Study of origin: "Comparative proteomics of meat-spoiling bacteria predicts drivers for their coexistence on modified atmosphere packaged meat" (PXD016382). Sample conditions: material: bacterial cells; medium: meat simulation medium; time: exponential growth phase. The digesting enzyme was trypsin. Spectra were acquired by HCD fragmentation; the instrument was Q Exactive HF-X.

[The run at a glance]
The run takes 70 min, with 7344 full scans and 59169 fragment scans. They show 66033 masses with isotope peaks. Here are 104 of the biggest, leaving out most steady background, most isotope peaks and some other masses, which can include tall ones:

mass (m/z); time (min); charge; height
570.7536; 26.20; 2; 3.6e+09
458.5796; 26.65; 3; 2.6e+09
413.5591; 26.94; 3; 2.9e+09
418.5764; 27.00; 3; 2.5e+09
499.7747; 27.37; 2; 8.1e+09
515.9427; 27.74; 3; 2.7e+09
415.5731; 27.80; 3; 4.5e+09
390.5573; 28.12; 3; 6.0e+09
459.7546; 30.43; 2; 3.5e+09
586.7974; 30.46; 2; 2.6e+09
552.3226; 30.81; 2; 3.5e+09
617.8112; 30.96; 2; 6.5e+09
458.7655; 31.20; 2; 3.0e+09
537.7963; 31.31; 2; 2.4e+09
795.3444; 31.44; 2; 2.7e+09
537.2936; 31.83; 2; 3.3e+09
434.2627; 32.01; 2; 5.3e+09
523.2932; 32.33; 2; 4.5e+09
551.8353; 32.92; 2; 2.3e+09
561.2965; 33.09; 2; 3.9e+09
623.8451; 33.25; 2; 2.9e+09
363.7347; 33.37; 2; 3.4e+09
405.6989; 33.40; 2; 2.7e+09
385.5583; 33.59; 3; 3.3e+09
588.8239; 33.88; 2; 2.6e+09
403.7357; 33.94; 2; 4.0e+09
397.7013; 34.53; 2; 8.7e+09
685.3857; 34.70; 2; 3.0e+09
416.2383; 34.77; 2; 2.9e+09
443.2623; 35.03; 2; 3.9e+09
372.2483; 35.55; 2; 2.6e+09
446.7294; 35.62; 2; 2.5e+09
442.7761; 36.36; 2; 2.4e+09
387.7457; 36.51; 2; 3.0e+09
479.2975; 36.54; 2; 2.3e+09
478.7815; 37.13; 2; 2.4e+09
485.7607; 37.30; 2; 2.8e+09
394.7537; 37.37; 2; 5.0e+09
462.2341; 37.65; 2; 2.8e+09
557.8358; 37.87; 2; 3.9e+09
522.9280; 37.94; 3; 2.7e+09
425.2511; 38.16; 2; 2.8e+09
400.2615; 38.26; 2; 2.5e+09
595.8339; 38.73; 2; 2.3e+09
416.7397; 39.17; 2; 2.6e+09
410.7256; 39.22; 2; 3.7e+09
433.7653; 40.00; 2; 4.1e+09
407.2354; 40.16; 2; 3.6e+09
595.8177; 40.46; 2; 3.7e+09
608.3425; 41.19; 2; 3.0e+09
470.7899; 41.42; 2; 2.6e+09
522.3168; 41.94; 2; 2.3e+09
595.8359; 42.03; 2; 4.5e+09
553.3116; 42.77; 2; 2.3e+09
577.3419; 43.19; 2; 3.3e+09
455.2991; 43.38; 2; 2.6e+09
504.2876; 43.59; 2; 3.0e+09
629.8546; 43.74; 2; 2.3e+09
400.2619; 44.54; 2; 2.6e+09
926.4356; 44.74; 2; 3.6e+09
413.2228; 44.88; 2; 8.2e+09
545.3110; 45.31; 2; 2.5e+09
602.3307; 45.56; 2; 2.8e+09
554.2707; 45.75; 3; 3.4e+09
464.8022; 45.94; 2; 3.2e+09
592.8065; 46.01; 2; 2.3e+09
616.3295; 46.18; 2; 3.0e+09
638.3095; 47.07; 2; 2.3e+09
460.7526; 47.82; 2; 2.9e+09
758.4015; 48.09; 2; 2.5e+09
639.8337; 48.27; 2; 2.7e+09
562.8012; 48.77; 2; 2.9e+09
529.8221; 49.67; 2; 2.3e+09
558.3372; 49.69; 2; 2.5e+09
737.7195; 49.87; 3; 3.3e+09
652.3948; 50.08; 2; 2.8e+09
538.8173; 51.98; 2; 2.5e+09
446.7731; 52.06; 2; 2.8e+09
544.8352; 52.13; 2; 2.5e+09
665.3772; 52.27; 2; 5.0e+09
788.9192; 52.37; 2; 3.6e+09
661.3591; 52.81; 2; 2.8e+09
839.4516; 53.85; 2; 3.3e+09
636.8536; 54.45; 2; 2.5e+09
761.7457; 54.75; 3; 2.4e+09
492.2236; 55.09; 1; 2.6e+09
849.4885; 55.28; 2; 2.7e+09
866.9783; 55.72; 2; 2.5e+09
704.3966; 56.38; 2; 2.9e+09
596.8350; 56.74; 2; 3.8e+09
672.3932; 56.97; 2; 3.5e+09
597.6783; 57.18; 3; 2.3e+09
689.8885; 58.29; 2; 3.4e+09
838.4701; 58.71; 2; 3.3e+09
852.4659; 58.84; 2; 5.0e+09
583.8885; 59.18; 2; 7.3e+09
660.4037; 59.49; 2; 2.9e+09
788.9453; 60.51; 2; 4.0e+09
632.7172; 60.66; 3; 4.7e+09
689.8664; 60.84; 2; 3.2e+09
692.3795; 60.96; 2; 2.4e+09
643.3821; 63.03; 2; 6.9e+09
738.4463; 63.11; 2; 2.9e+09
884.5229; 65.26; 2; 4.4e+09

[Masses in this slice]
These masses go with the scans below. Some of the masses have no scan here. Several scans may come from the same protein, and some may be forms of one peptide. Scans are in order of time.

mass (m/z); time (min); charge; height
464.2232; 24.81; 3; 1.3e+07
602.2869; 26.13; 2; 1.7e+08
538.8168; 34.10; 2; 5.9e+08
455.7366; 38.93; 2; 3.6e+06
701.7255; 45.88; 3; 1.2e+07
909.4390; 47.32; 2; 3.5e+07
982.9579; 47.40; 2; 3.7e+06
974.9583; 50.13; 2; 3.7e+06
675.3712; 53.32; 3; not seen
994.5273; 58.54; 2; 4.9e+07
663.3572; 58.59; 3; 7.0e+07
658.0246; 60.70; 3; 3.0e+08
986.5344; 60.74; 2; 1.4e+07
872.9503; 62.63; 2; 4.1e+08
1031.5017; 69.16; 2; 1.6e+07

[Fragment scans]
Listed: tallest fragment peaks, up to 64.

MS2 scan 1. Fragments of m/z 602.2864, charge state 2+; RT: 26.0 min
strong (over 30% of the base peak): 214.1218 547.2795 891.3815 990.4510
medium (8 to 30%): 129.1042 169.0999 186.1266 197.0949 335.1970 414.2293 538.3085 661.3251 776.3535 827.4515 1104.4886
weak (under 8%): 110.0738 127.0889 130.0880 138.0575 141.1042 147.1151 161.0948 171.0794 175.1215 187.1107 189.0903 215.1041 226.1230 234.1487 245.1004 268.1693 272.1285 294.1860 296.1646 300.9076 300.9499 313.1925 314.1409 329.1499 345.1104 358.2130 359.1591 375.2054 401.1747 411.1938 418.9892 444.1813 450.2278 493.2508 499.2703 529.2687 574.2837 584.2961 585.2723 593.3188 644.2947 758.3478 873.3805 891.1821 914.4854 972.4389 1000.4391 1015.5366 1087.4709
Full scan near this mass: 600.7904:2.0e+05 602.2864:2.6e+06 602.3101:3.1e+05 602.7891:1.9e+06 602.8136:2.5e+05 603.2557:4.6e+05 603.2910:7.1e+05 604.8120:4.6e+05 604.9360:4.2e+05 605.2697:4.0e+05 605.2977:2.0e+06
Assignments: y1-H2O = 129.1042; y1-NH3 = 130.0880; y1 = 147.1151; int TS-CO = 161.0948; int TS-H2O = 171.0794; a2 = 186.1266; int VD-CO = 187.1107; int TS = 189.0903; b2-NH3 = 197.0949; b2 = 214.1218; int VD = 215.1041; y2 = 234.1487; b3-NH3 = 296.1646; b3 = 313.1925; int PDT = 314.1409; int NVD = 329.1499; y3 = 335.1970; int DDN = 345.1104; int PDTS = 401.1747; b4-NH3 = 411.1938; int NVDD = 444.1813; y4 = 450.2278; y5-H2O = 529.2687; y5 = 547.2795; y6-NH3 = 644.2947; y6 = 661.3251; y7-H2O = 758.3478; y7 = 776.3535; y8 = 891.3815; y9-H2O = 972.4389; y9 = 990.4510; y10-NH3 = 1087.4709; y10 = 1104.4886
Leading candidate: VNVDDNPDTSK
Conf.: high, 99%
Alternatives: nothing close
Source protein: Thioredoxin (trxA, A0A1D2K295)

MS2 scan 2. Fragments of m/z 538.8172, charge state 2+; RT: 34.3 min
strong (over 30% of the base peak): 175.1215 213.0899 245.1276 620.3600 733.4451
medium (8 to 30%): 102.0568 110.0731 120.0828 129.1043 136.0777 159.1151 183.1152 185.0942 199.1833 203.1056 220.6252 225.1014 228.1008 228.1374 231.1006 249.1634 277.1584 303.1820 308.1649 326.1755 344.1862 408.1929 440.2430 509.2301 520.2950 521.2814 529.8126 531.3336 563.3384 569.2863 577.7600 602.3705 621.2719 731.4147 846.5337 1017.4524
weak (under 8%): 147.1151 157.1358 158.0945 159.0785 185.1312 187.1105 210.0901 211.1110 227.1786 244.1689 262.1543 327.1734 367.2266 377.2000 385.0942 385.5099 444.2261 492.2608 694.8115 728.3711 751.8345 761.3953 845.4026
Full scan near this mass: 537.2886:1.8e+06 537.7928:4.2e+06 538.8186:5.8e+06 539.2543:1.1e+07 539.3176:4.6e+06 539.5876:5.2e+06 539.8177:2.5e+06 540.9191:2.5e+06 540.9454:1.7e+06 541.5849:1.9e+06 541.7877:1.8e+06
Assignments: a1 = 102.0568; y1-H2O = 129.1043; Imm-Y = 136.0777; y1 = 147.1151; a2 = 203.1056; b2-H2O = 213.0899; b2 = 231.1006; y2 = 244.1689; b3-H2O = 326.1755; b3 = 344.1862; y6++ = 367.2266; int GYR = 377.2000; parent-H2O++ = 529.8126; y4 = 563.3384; y5 = 620.3600; y6 = 733.4451; y7 = 846.5337
Leading candidate: ETIIGYRPK
Conf.: high, 99%
Alternatives: nothing close
Source protein: Thioredoxin (trxA, A0A1D2K295)
Probable second peptide in the scan: LNFSHGDFEEHGAR (3+), giving y1 = 175.1215; b2 = 228.1374; y3 = 303.1820; y4 = 440.2430; y5 = 569.2863; y7 = 845.4026; y9 = 1017.4524

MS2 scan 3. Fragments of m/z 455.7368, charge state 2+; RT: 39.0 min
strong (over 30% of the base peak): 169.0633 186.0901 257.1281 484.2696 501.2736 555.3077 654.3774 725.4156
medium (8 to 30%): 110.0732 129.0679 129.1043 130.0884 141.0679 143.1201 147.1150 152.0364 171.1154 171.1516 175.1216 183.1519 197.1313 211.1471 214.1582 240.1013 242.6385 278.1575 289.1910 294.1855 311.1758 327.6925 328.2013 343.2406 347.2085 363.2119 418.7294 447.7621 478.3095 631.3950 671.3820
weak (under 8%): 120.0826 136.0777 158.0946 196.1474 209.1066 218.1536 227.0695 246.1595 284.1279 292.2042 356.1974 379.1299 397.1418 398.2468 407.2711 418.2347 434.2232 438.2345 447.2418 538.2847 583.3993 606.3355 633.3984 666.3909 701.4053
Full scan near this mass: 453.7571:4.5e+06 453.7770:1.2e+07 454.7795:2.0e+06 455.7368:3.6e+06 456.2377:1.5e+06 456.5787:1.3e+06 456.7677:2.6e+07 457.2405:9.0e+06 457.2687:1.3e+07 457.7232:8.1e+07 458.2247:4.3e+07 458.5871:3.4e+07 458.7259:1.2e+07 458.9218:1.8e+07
Assignments: Imm-F = 120.0826; y1-H2O = 129.1043; y1-NH3 = 130.0884; y1 = 147.1150; b2-H2O = 227.0695; y2 = 294.1855; y3 = 407.2711; y4 = 478.3095; y6 = 666.3909
Leading candidate: EDSTALFK
Conf.: fairly high, 90%
Alternatives: nothing close
Source protein: CAP domain-containing protein (CNY62_02270, A0A1D2KU14)

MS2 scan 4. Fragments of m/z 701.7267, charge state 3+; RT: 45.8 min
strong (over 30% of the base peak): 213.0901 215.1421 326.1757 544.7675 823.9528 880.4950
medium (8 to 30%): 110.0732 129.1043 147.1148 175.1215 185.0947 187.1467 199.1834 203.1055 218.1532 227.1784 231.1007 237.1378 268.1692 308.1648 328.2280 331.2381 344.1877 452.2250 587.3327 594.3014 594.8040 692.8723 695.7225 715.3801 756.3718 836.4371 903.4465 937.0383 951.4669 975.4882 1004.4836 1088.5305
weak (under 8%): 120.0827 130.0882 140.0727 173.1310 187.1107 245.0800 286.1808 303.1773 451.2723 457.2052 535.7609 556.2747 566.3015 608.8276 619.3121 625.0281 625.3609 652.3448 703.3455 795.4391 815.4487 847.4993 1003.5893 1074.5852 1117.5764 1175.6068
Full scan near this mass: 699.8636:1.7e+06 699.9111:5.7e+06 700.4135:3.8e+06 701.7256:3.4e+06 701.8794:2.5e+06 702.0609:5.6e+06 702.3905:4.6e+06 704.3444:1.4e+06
Against scan 2, this peptide measures about 1026.54 Da heavier. Recurring here: that scan's b2, b3 and y1. Moved by the same mass, divided by the ion's charge: scan 2's y6++ to 880.4950 (y15++ here).
Assignments: y1-H2O = 129.1043; y1-NH3 = 130.0882; y1 = 147.1148; int TI-CO = 187.1467; int II-CO = 199.1834; a2 = 203.1055; b2-H2O = 213.0901; int TI = 215.1421; y2 = 218.1532; int II = 227.1784; b2 = 231.1007; int DE = 245.0800; b3-H2O = 326.1757; int TII = 328.2280; y3 = 331.2381; b3 = 344.1877; y10++ = 587.3327; y16+++ = 625.0281; y16+++ isotope = 625.3609; parent-H2O+++ = 695.7225; y13++ = 795.4391; b7-H2O = 815.4487; y14++ = 823.9528; y15++ = 880.4950; y16++ = 937.0383
Leading candidate: ETIIGYRPKEELDEVIAK
Conf.: high, 99%
Alternatives: nothing close
Source protein: Thioredoxin (trxA, A0A1D2K295)
Probable second peptide in the scan: VSVITFHSLEDR (2+), giving y1 = 175.1215; b2 = 187.1107; b3 = 286.1808; y5 = 619.3121; y6 = 756.3718; y7 = 903.4465; y9 = 1117.5764

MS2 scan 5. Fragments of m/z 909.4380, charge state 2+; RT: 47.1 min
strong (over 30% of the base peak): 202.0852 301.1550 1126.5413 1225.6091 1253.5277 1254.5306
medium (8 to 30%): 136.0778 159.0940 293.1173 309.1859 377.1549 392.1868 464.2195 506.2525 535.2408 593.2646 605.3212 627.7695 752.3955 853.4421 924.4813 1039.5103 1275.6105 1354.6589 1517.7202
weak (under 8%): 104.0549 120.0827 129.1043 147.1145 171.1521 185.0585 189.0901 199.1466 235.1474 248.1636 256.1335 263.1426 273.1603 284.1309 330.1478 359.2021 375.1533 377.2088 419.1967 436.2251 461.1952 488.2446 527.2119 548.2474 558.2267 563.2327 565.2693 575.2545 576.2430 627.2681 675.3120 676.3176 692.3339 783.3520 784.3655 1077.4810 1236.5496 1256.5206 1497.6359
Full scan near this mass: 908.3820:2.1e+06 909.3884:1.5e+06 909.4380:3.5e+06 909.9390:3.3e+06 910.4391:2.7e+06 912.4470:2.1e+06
Assignments: Imm-F = 120.0827; y1-H2O = 129.1043; Imm-Y = 136.0778; y1 = 147.1145; b2-NH3 = 185.0585; b2 = 202.0852; int VY-CO = 235.1474; y2 = 248.1636; int VY = 263.1426; a3 = 273.1603; b3-NH3 = 284.1309; int YE = 293.1173; b3 = 301.1550; int SDAT = 375.1533; y3 = 377.2088; int VYE = 392.1868; a4 = 436.2251; b4 = 464.2195; y4-H2O = 488.2446; y4 = 506.2525; a5 = 565.2693; b5-H2O = 575.2545; b5-NH3 = 576.2430; b5 = 593.2646; y5 = 605.3212; b6-NH3 = 675.3120; b6 = 692.3339; y6 = 752.3955; y7 = 853.4421; y8 = 924.4813; y9 = 1039.5103; y10 = 1126.5413; y11 = 1225.6091; y12 = 1354.6589; y13 = 1517.7202
Leading candidate: SNVYEVSDATFVEETK
Conf.: high, 99%
Alternatives: nothing close
Source protein: Thioredoxin (trxA, A0A1D2K295)

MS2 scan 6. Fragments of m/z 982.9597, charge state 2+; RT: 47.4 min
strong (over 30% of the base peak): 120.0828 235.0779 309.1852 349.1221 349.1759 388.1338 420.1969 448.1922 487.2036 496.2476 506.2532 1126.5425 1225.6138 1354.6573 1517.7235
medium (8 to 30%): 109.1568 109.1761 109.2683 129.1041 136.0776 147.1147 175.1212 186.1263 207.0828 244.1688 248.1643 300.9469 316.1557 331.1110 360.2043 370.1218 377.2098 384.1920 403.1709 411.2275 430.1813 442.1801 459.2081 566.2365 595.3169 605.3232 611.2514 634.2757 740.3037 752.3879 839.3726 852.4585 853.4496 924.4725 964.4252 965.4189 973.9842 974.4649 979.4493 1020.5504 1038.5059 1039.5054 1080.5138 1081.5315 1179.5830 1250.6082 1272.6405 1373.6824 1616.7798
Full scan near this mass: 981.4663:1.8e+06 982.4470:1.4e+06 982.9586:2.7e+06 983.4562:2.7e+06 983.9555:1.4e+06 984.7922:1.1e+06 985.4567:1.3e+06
Relative to scan 5, this peptide measures about 147.04 Da heavier. The peaks in common include that scan's y6, y7, y8, y9, y10, y11, y12 and y13. Moved by the same mass: that scan's b2 to 349.1221 (b3 here), b3 to 448.1922 (b4 here), b5 to 740.3037 (b6 here), b6 to 839.3726 (b7 here).
Assignments: Imm-F = 120.0828; y1-H2O = 129.1041; Imm-Y = 136.0776; y1 = 147.1147; a2 = 207.0828; b2 = 235.0779; y2 = 248.1643; int EVS = 316.1557; b3-H2O = 331.1110; b3 = 349.1221; y3 = 377.2098; b4-CH4SO = 384.1920; a4 = 420.1969; b4-H2O = 430.1813; b4 = 448.1922; y4 = 506.2532; y5 = 605.3232; b6 = 740.3037; y6 = 752.3879; b7 = 839.3726; y7 = 853.4496; y8 = 924.4725; y9 = 1039.5054; y10 = 1126.5425; y11 = 1225.6138; y12 = 1354.6573; y13 = 1517.7235; y14 = 1616.7798
Leading candidate: M[Oxidation]SNVYEVSDATFVEETK
Conf.: high, 99%
Alternatives: nothing close
Source protein: Thioredoxin (trxA, A0A1D2K295)

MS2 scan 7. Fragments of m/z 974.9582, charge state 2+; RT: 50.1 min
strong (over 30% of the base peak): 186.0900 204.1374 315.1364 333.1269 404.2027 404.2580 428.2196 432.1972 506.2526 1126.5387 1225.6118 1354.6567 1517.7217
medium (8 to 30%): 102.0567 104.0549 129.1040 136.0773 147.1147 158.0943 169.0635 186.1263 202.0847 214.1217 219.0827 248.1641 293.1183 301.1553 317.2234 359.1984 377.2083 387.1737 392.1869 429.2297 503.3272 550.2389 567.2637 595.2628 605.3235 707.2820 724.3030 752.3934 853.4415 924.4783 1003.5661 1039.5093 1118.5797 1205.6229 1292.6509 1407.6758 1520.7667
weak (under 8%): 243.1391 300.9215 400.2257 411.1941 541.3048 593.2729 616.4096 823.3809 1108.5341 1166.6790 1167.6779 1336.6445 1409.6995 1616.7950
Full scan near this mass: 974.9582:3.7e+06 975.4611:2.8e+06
Against scan 6, this peptide measures about 16.00 Da lighter. The peaks in common include scan 6's y7, y8, y9, y10, y11, y12, y13 and y14. Shifted by that mass: that scan's b3 to 333.1269, b4 to 432.1972, b6 to 724.3030, b7 to 823.3809.
Assignments: Imm-E = 102.0567; Imm-M = 104.0549; y1-H2O = 129.1040; Imm-Y = 136.0773; y1 = 147.1147; int NV-CO = 186.1263; int SN = 202.0847; int NV = 214.1217; b2 = 219.0827; y2 = 248.1641; int YE = 293.1183; int SNV = 301.1553; b3 = 333.1269; y3-H2O = 359.1984; y3 = 377.2083; int VYE = 392.1869; a4 = 404.2027; b4 = 432.1972; y4 = 506.2526; a5 = 567.2637; b5 = 595.2628; y5 = 605.3235; b6-NH3 = 707.2820; b6 = 724.3030; y6 = 752.3934; b7 = 823.3809; y7 = 853.4415; y8 = 924.4783; y9 = 1039.5093; y10-H2O = 1108.5341; y10 = 1126.5387; y11 = 1225.6118; y12-H2O = 1336.6445; y12 = 1354.6567; y13 = 1517.7217; y14 = 1616.7950
Leading candidate: MSNVYEVSDATFVEETK
Conf.: high, 99%
Alternatives: nothing close
Source protein: Thioredoxin (trxA, A0A1D2K295)

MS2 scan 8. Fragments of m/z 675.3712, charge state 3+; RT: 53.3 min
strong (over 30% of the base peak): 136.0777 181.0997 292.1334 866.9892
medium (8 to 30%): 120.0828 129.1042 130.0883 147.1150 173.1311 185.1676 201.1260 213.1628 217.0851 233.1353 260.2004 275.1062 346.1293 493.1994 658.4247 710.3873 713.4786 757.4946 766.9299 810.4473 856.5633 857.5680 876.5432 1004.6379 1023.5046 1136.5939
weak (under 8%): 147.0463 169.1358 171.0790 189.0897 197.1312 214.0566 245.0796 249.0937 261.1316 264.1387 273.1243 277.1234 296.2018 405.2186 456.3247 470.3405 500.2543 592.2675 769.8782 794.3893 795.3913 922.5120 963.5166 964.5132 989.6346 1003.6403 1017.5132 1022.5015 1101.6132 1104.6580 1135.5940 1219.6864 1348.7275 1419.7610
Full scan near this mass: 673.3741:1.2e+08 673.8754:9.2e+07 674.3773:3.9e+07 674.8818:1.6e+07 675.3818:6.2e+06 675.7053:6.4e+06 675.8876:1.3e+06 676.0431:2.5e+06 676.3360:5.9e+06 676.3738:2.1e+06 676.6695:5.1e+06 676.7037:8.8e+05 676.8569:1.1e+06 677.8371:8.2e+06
Assignments: y1-H2O = 129.1042; y1-NH3 = 130.0883; Imm-Y = 136.0777; y1 = 147.1150; int LS-CO = 173.1311; int LS = 201.1260; int ED = 245.0796; y2 = 260.2004; a2 = 264.1387; b2-NH3 = 275.1062; b2 = 292.1334; b3 = 405.2186; y4 = 470.3405; y12++ = 710.3873; y6 = 713.4786; y13++ = 766.9299; y14++ = 810.4473; y15++ = 866.9892; y7 = 876.5432; y16-NH3++ = 922.5120; y8 = 989.6346; y9 = 1104.6580; y10 = 1219.6864; y11 = 1348.7275; y12 = 1419.7610
Leading candidate: YQLSLAEDDLYSRPLLK
Conf.: high, 99%
Alternatives: nothing close
Source protein: CAP domain-containing protein (CNY62_02270, A0A1D2KU14)
Probable second peptide in the scan: TDEFVVPTVITK (2+), giving b2 = 217.0851; b3 = 346.1293; b4 = 493.1994; b5 = 592.2675; y6 = 658.4247; y7 = 757.4946; y8 = 856.5633

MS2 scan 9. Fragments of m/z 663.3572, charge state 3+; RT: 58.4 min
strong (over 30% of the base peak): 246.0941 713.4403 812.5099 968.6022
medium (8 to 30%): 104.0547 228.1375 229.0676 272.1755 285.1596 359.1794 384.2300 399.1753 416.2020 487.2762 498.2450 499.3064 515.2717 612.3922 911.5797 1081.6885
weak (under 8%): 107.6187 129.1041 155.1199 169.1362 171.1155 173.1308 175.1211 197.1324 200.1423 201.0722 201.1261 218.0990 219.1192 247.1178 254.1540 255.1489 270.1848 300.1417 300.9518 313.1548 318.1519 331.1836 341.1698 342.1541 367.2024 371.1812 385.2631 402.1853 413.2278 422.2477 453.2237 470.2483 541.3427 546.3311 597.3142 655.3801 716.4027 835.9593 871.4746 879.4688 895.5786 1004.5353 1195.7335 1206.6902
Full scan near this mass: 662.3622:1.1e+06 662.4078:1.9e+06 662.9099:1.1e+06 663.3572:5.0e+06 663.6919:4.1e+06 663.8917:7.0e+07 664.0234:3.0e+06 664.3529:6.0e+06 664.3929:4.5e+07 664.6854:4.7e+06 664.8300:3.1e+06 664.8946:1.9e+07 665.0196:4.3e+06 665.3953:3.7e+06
Assignments: Imm-M = 104.0547; y1-H2O = 129.1041; a2 = 219.1192; b3-CH4SO = 254.1540; b3-H2O = 300.1417; b3 = 318.1519; y5 = 546.3311; y15++ = 835.9593; y16++ = 871.4746; y9 = 1004.5353
Leading candidate: M[Oxidation]VAPVLDEISEELGDKVK
Conf.: low, 60%
Alternatives: another sequence or form - low, 40%
Source protein: Thioredoxin (trxA, A0A1D2K295), if the peptide is right

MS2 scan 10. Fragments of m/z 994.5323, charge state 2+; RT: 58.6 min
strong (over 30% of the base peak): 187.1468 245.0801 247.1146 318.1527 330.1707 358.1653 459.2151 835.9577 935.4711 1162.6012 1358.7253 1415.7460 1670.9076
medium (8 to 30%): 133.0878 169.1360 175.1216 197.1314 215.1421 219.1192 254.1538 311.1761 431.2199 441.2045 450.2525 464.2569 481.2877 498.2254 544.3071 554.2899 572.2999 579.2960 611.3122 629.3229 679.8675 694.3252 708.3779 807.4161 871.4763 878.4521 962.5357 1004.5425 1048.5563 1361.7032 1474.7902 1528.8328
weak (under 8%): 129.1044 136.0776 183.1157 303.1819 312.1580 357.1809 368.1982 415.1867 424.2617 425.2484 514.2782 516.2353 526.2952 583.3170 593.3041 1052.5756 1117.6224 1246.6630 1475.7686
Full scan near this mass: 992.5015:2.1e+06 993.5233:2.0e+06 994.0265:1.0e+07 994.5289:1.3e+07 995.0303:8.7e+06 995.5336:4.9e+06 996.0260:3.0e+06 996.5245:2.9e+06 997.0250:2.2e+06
Assignments: y1 = 175.1216; a2 = 187.1468; b2-H2O = 197.1314; b2 = 215.1421; int DE = 245.0801; int GPV = 254.1538; y2 = 303.1819; int PVN = 311.1761; b3-H2O = 312.1580; b3 = 330.1707; int GAID = 357.1809; int IDE = 358.1653; int GPVN = 368.1982; int DELG = 415.1867; int PVNI = 424.2617; a4 = 431.2199; b4-H2O = 441.2045; y3 = 450.2525; b4 = 459.2151; a5 = 544.3071; b5-H2O = 554.2899; b5 = 572.2999; y4 = 579.2960; b6-H2O = 611.3122; b6 = 629.3229; y12++ = 679.8675; y5 = 694.3252; y13++ = 708.3779; y6 = 807.4161; y7 = 878.4521; y8 = 935.4711; y9 = 1048.5563; b10 = 1052.5756; y10 = 1162.6012; y12 = 1358.7253; y13 = 1415.7460; y14 = 1528.8328
Leading candidate: TIDELGPVNIGAIDEFQR selected as M+1
Conf.: fairly high, 90%
Alternatives: nothing close
Source protein: Chromosome partition protein Smc (smc, A0A1D2JXC4)

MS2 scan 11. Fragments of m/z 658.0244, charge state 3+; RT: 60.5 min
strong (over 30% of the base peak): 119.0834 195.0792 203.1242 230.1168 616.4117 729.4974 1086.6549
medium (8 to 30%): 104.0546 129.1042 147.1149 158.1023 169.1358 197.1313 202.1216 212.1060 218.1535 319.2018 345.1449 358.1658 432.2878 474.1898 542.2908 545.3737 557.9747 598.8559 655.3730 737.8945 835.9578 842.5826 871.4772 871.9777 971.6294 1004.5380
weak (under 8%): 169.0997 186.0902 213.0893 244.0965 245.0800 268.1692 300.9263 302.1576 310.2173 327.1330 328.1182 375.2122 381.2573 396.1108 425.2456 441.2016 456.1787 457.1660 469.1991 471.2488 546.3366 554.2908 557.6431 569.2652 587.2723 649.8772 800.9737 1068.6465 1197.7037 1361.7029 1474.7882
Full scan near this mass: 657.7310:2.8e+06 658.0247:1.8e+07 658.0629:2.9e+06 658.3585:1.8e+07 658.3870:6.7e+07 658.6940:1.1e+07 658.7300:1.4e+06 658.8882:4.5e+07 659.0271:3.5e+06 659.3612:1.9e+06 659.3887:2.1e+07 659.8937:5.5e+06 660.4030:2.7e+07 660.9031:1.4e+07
Assignments: Imm-M = 104.0546; y1-H2O = 129.1042; y1 = 147.1149; a2 = 203.1242; b3 = 302.1576; y5 = 546.3366; y15+++ = 557.6431; y15+++ isotope = 557.9747; y13++ = 737.8945; y15++ = 835.9578; y16++ = 871.4772; y16++ isotope = 871.9777; y9 = 1004.5380; y12 = 1361.7029; y13 = 1474.7882
Leading candidate: MVAPVLDEISEELGDKVK
Conf.: fairly high, 90%
Alternatives: nothing close
Source protein: Thioredoxin (trxA, A0A1D2K295)
Probable second peptide in the scan: TQDELLAILTAK (2+), giving y2 = 218.1535; b2 = 230.1168; y3 = 319.2018; b3 = 345.1449; y4 = 432.2878; b4 = 474.1898; y5 = 545.3737; b5 = 587.2723; y6 = 616.4117; y7 = 729.4974; y8 = 842.5826; y9 = 971.6294; y10 = 1086.6549

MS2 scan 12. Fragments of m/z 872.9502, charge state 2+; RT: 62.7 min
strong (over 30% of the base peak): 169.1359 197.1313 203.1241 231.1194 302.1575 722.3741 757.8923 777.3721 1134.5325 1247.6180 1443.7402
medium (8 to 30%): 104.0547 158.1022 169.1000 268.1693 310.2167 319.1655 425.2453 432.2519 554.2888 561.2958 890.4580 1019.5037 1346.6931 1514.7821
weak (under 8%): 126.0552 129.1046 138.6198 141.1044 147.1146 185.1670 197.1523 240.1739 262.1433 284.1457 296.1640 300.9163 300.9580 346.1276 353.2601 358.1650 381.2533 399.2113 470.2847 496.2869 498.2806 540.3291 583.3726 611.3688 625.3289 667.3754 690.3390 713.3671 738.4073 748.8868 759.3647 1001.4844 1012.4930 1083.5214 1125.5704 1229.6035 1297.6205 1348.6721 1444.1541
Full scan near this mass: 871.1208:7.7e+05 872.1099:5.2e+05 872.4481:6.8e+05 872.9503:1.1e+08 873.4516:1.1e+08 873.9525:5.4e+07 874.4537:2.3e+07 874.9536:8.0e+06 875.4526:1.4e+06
Compared with scan 11, the neutral mass is about 227.17 Da lighter. The peaks in common include that scan's b3 and y1. Shifted by that mass, divided by the ion's charge: that scan's y5 to 319.1655 (y3 here), y9 to 777.3721 (y7 here), y12 to 1134.5325 (y10 here), y13 to 1247.6180 (y11 here), y15++ to 722.3741 (y13++ here).
Assignments: Imm-M = 104.0547; y1-H2O = 129.1046; int AP-CO = 141.1044; y1 = 147.1146; int AP = 169.1000; int PV-CO = 169.1359; int PV = 197.1313; a2 = 203.1241; b2 = 231.1194; y2 = 262.1433; int VAP = 268.1693; b3-H2O = 284.1457; b3 = 302.1575; int PVL = 310.2167; y3 = 319.1655; int SEE = 346.1276; int LDE = 358.1650; int APVL = 381.2533; b4 = 399.2113; int PVLD = 425.2453; y4 = 432.2519; a5 = 470.2847; b5 = 498.2806; int PVLDE = 554.2888; y5 = 561.2958; a6 = 583.3726; b6 = 611.3688; int PVLDEI = 667.3754; y6 = 690.3390; y13-H2O++ = 713.3671; y13++ = 722.3741; y14-H2O++ = 748.8868; y14++ = 757.8923; y7-H2O = 759.3647; y7 = 777.3721; y8 = 890.4580; y9-H2O = 1001.4844; y9 = 1019.5037; y10 = 1134.5325; y11-H2O = 1229.6035; y11 = 1247.6180; y12 = 1346.6931; y13 = 1443.7402; y14 = 1514.7821
Leading candidate: MVAPVLDEISEELGDK
Conf.: high, 99%
Alternatives: nothing close
Source protein: Thioredoxin (trxA, A0A1D2K295)

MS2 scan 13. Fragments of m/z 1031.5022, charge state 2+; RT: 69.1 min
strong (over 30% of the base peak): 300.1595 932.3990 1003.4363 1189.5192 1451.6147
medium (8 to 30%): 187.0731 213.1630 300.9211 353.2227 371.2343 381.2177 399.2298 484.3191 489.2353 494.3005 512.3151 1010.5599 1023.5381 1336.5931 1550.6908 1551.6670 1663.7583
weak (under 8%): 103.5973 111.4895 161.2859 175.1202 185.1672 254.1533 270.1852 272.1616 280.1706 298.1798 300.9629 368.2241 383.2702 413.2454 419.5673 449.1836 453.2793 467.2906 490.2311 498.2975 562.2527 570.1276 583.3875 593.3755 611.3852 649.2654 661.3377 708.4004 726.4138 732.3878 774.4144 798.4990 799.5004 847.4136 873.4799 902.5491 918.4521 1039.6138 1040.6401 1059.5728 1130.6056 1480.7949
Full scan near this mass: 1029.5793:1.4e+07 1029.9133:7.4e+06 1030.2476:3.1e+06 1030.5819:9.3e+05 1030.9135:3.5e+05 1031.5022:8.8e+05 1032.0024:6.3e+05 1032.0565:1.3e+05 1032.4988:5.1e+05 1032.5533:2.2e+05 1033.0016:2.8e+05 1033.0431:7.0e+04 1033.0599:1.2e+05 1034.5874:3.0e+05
Assignments: y1 = 175.1202; int LV-CO = 185.1672; b2 = 187.0731; int LV = 213.1630; int GLV = 270.1852; a3 = 272.1616; b3 = 300.1595; a4 = 371.2343; b4-H2O = 381.2177; int GLVL = 383.2702; b4 = 399.2298; a5 = 484.3191; y4 = 489.2353; b5-H2O = 494.3005; b5 = 512.3151; a6 = 583.3875; b6-H2O = 593.3755; b6 = 611.3852; y5 = 649.2654; b7-H2O = 708.4004; b7 = 726.4138; b8 = 873.4799; y7 = 932.3990; y8 = 1003.4363; b9 = 1059.5728; b10 = 1130.6056; y9 = 1189.5192; y10 = 1336.5931; y11 = 1451.6147; y12 = 1550.6908; y13 = 1663.7583
Leading candidate: EGLVLVDFWAPWC[Carbamidomethyl]GPC[Carbamidomethyl]R
Conf.: high, 99%
Alternatives: nothing close
Source protein: Thioredoxin (trxA, A0A1D2K295)

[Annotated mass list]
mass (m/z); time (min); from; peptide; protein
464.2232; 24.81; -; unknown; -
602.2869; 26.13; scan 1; VNVDDNPDTSK; trxA
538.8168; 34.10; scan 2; ETIIGYRPK; trxA
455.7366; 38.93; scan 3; EDSTALFK; CAP domain-containing protein (A0A1D2KU14)
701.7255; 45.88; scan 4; ETIIGYRPKEELDEVIAK; trxA
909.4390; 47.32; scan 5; SNVYEVSDATFVEETK; trxA
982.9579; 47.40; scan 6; M[Oxidation]SNVYEVSDATFVEETK; trxA
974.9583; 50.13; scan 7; MSNVYEVSDATFVEETK; trxA
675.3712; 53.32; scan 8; YQLSLAEDDLYSRPLLK; CAP domain-containing protein (A0A1D2KU14)
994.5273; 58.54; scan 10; TIDELGPVNIGAIDEFQR selected as M+1; smc
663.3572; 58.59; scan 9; M[Oxidation]VAPVLDEISEELGDKVK (uncertain); trxA, if the peptide is right
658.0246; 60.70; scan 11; MVAPVLDEISEELGDKVK; trxA
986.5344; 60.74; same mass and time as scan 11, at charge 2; MVAPVLDEISEELGDKVK; trxA
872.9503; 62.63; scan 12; MVAPVLDEISEELGDK; trxA
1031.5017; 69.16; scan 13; EGLVLVDFWAPWC[Carbamidomethyl]GPC[Carbamidomethyl]R; trxA

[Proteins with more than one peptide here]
- Scans 1, 2, 4, 5, 6, 7, 11, 12 and 13: 8 peptides of Thioredoxin (trxA, A0A1D2K295). These scans cover residues 1-52, 56-66 and 86-103 of its 105 residues. Scan 9 may belong here too.
- Scans 3 and 8: 2 peptides of CAP domain-containing protein (CNY62_02270, A0A1D2KU14). These scans cover residues 27-34 and 155-171 of its 354 residues.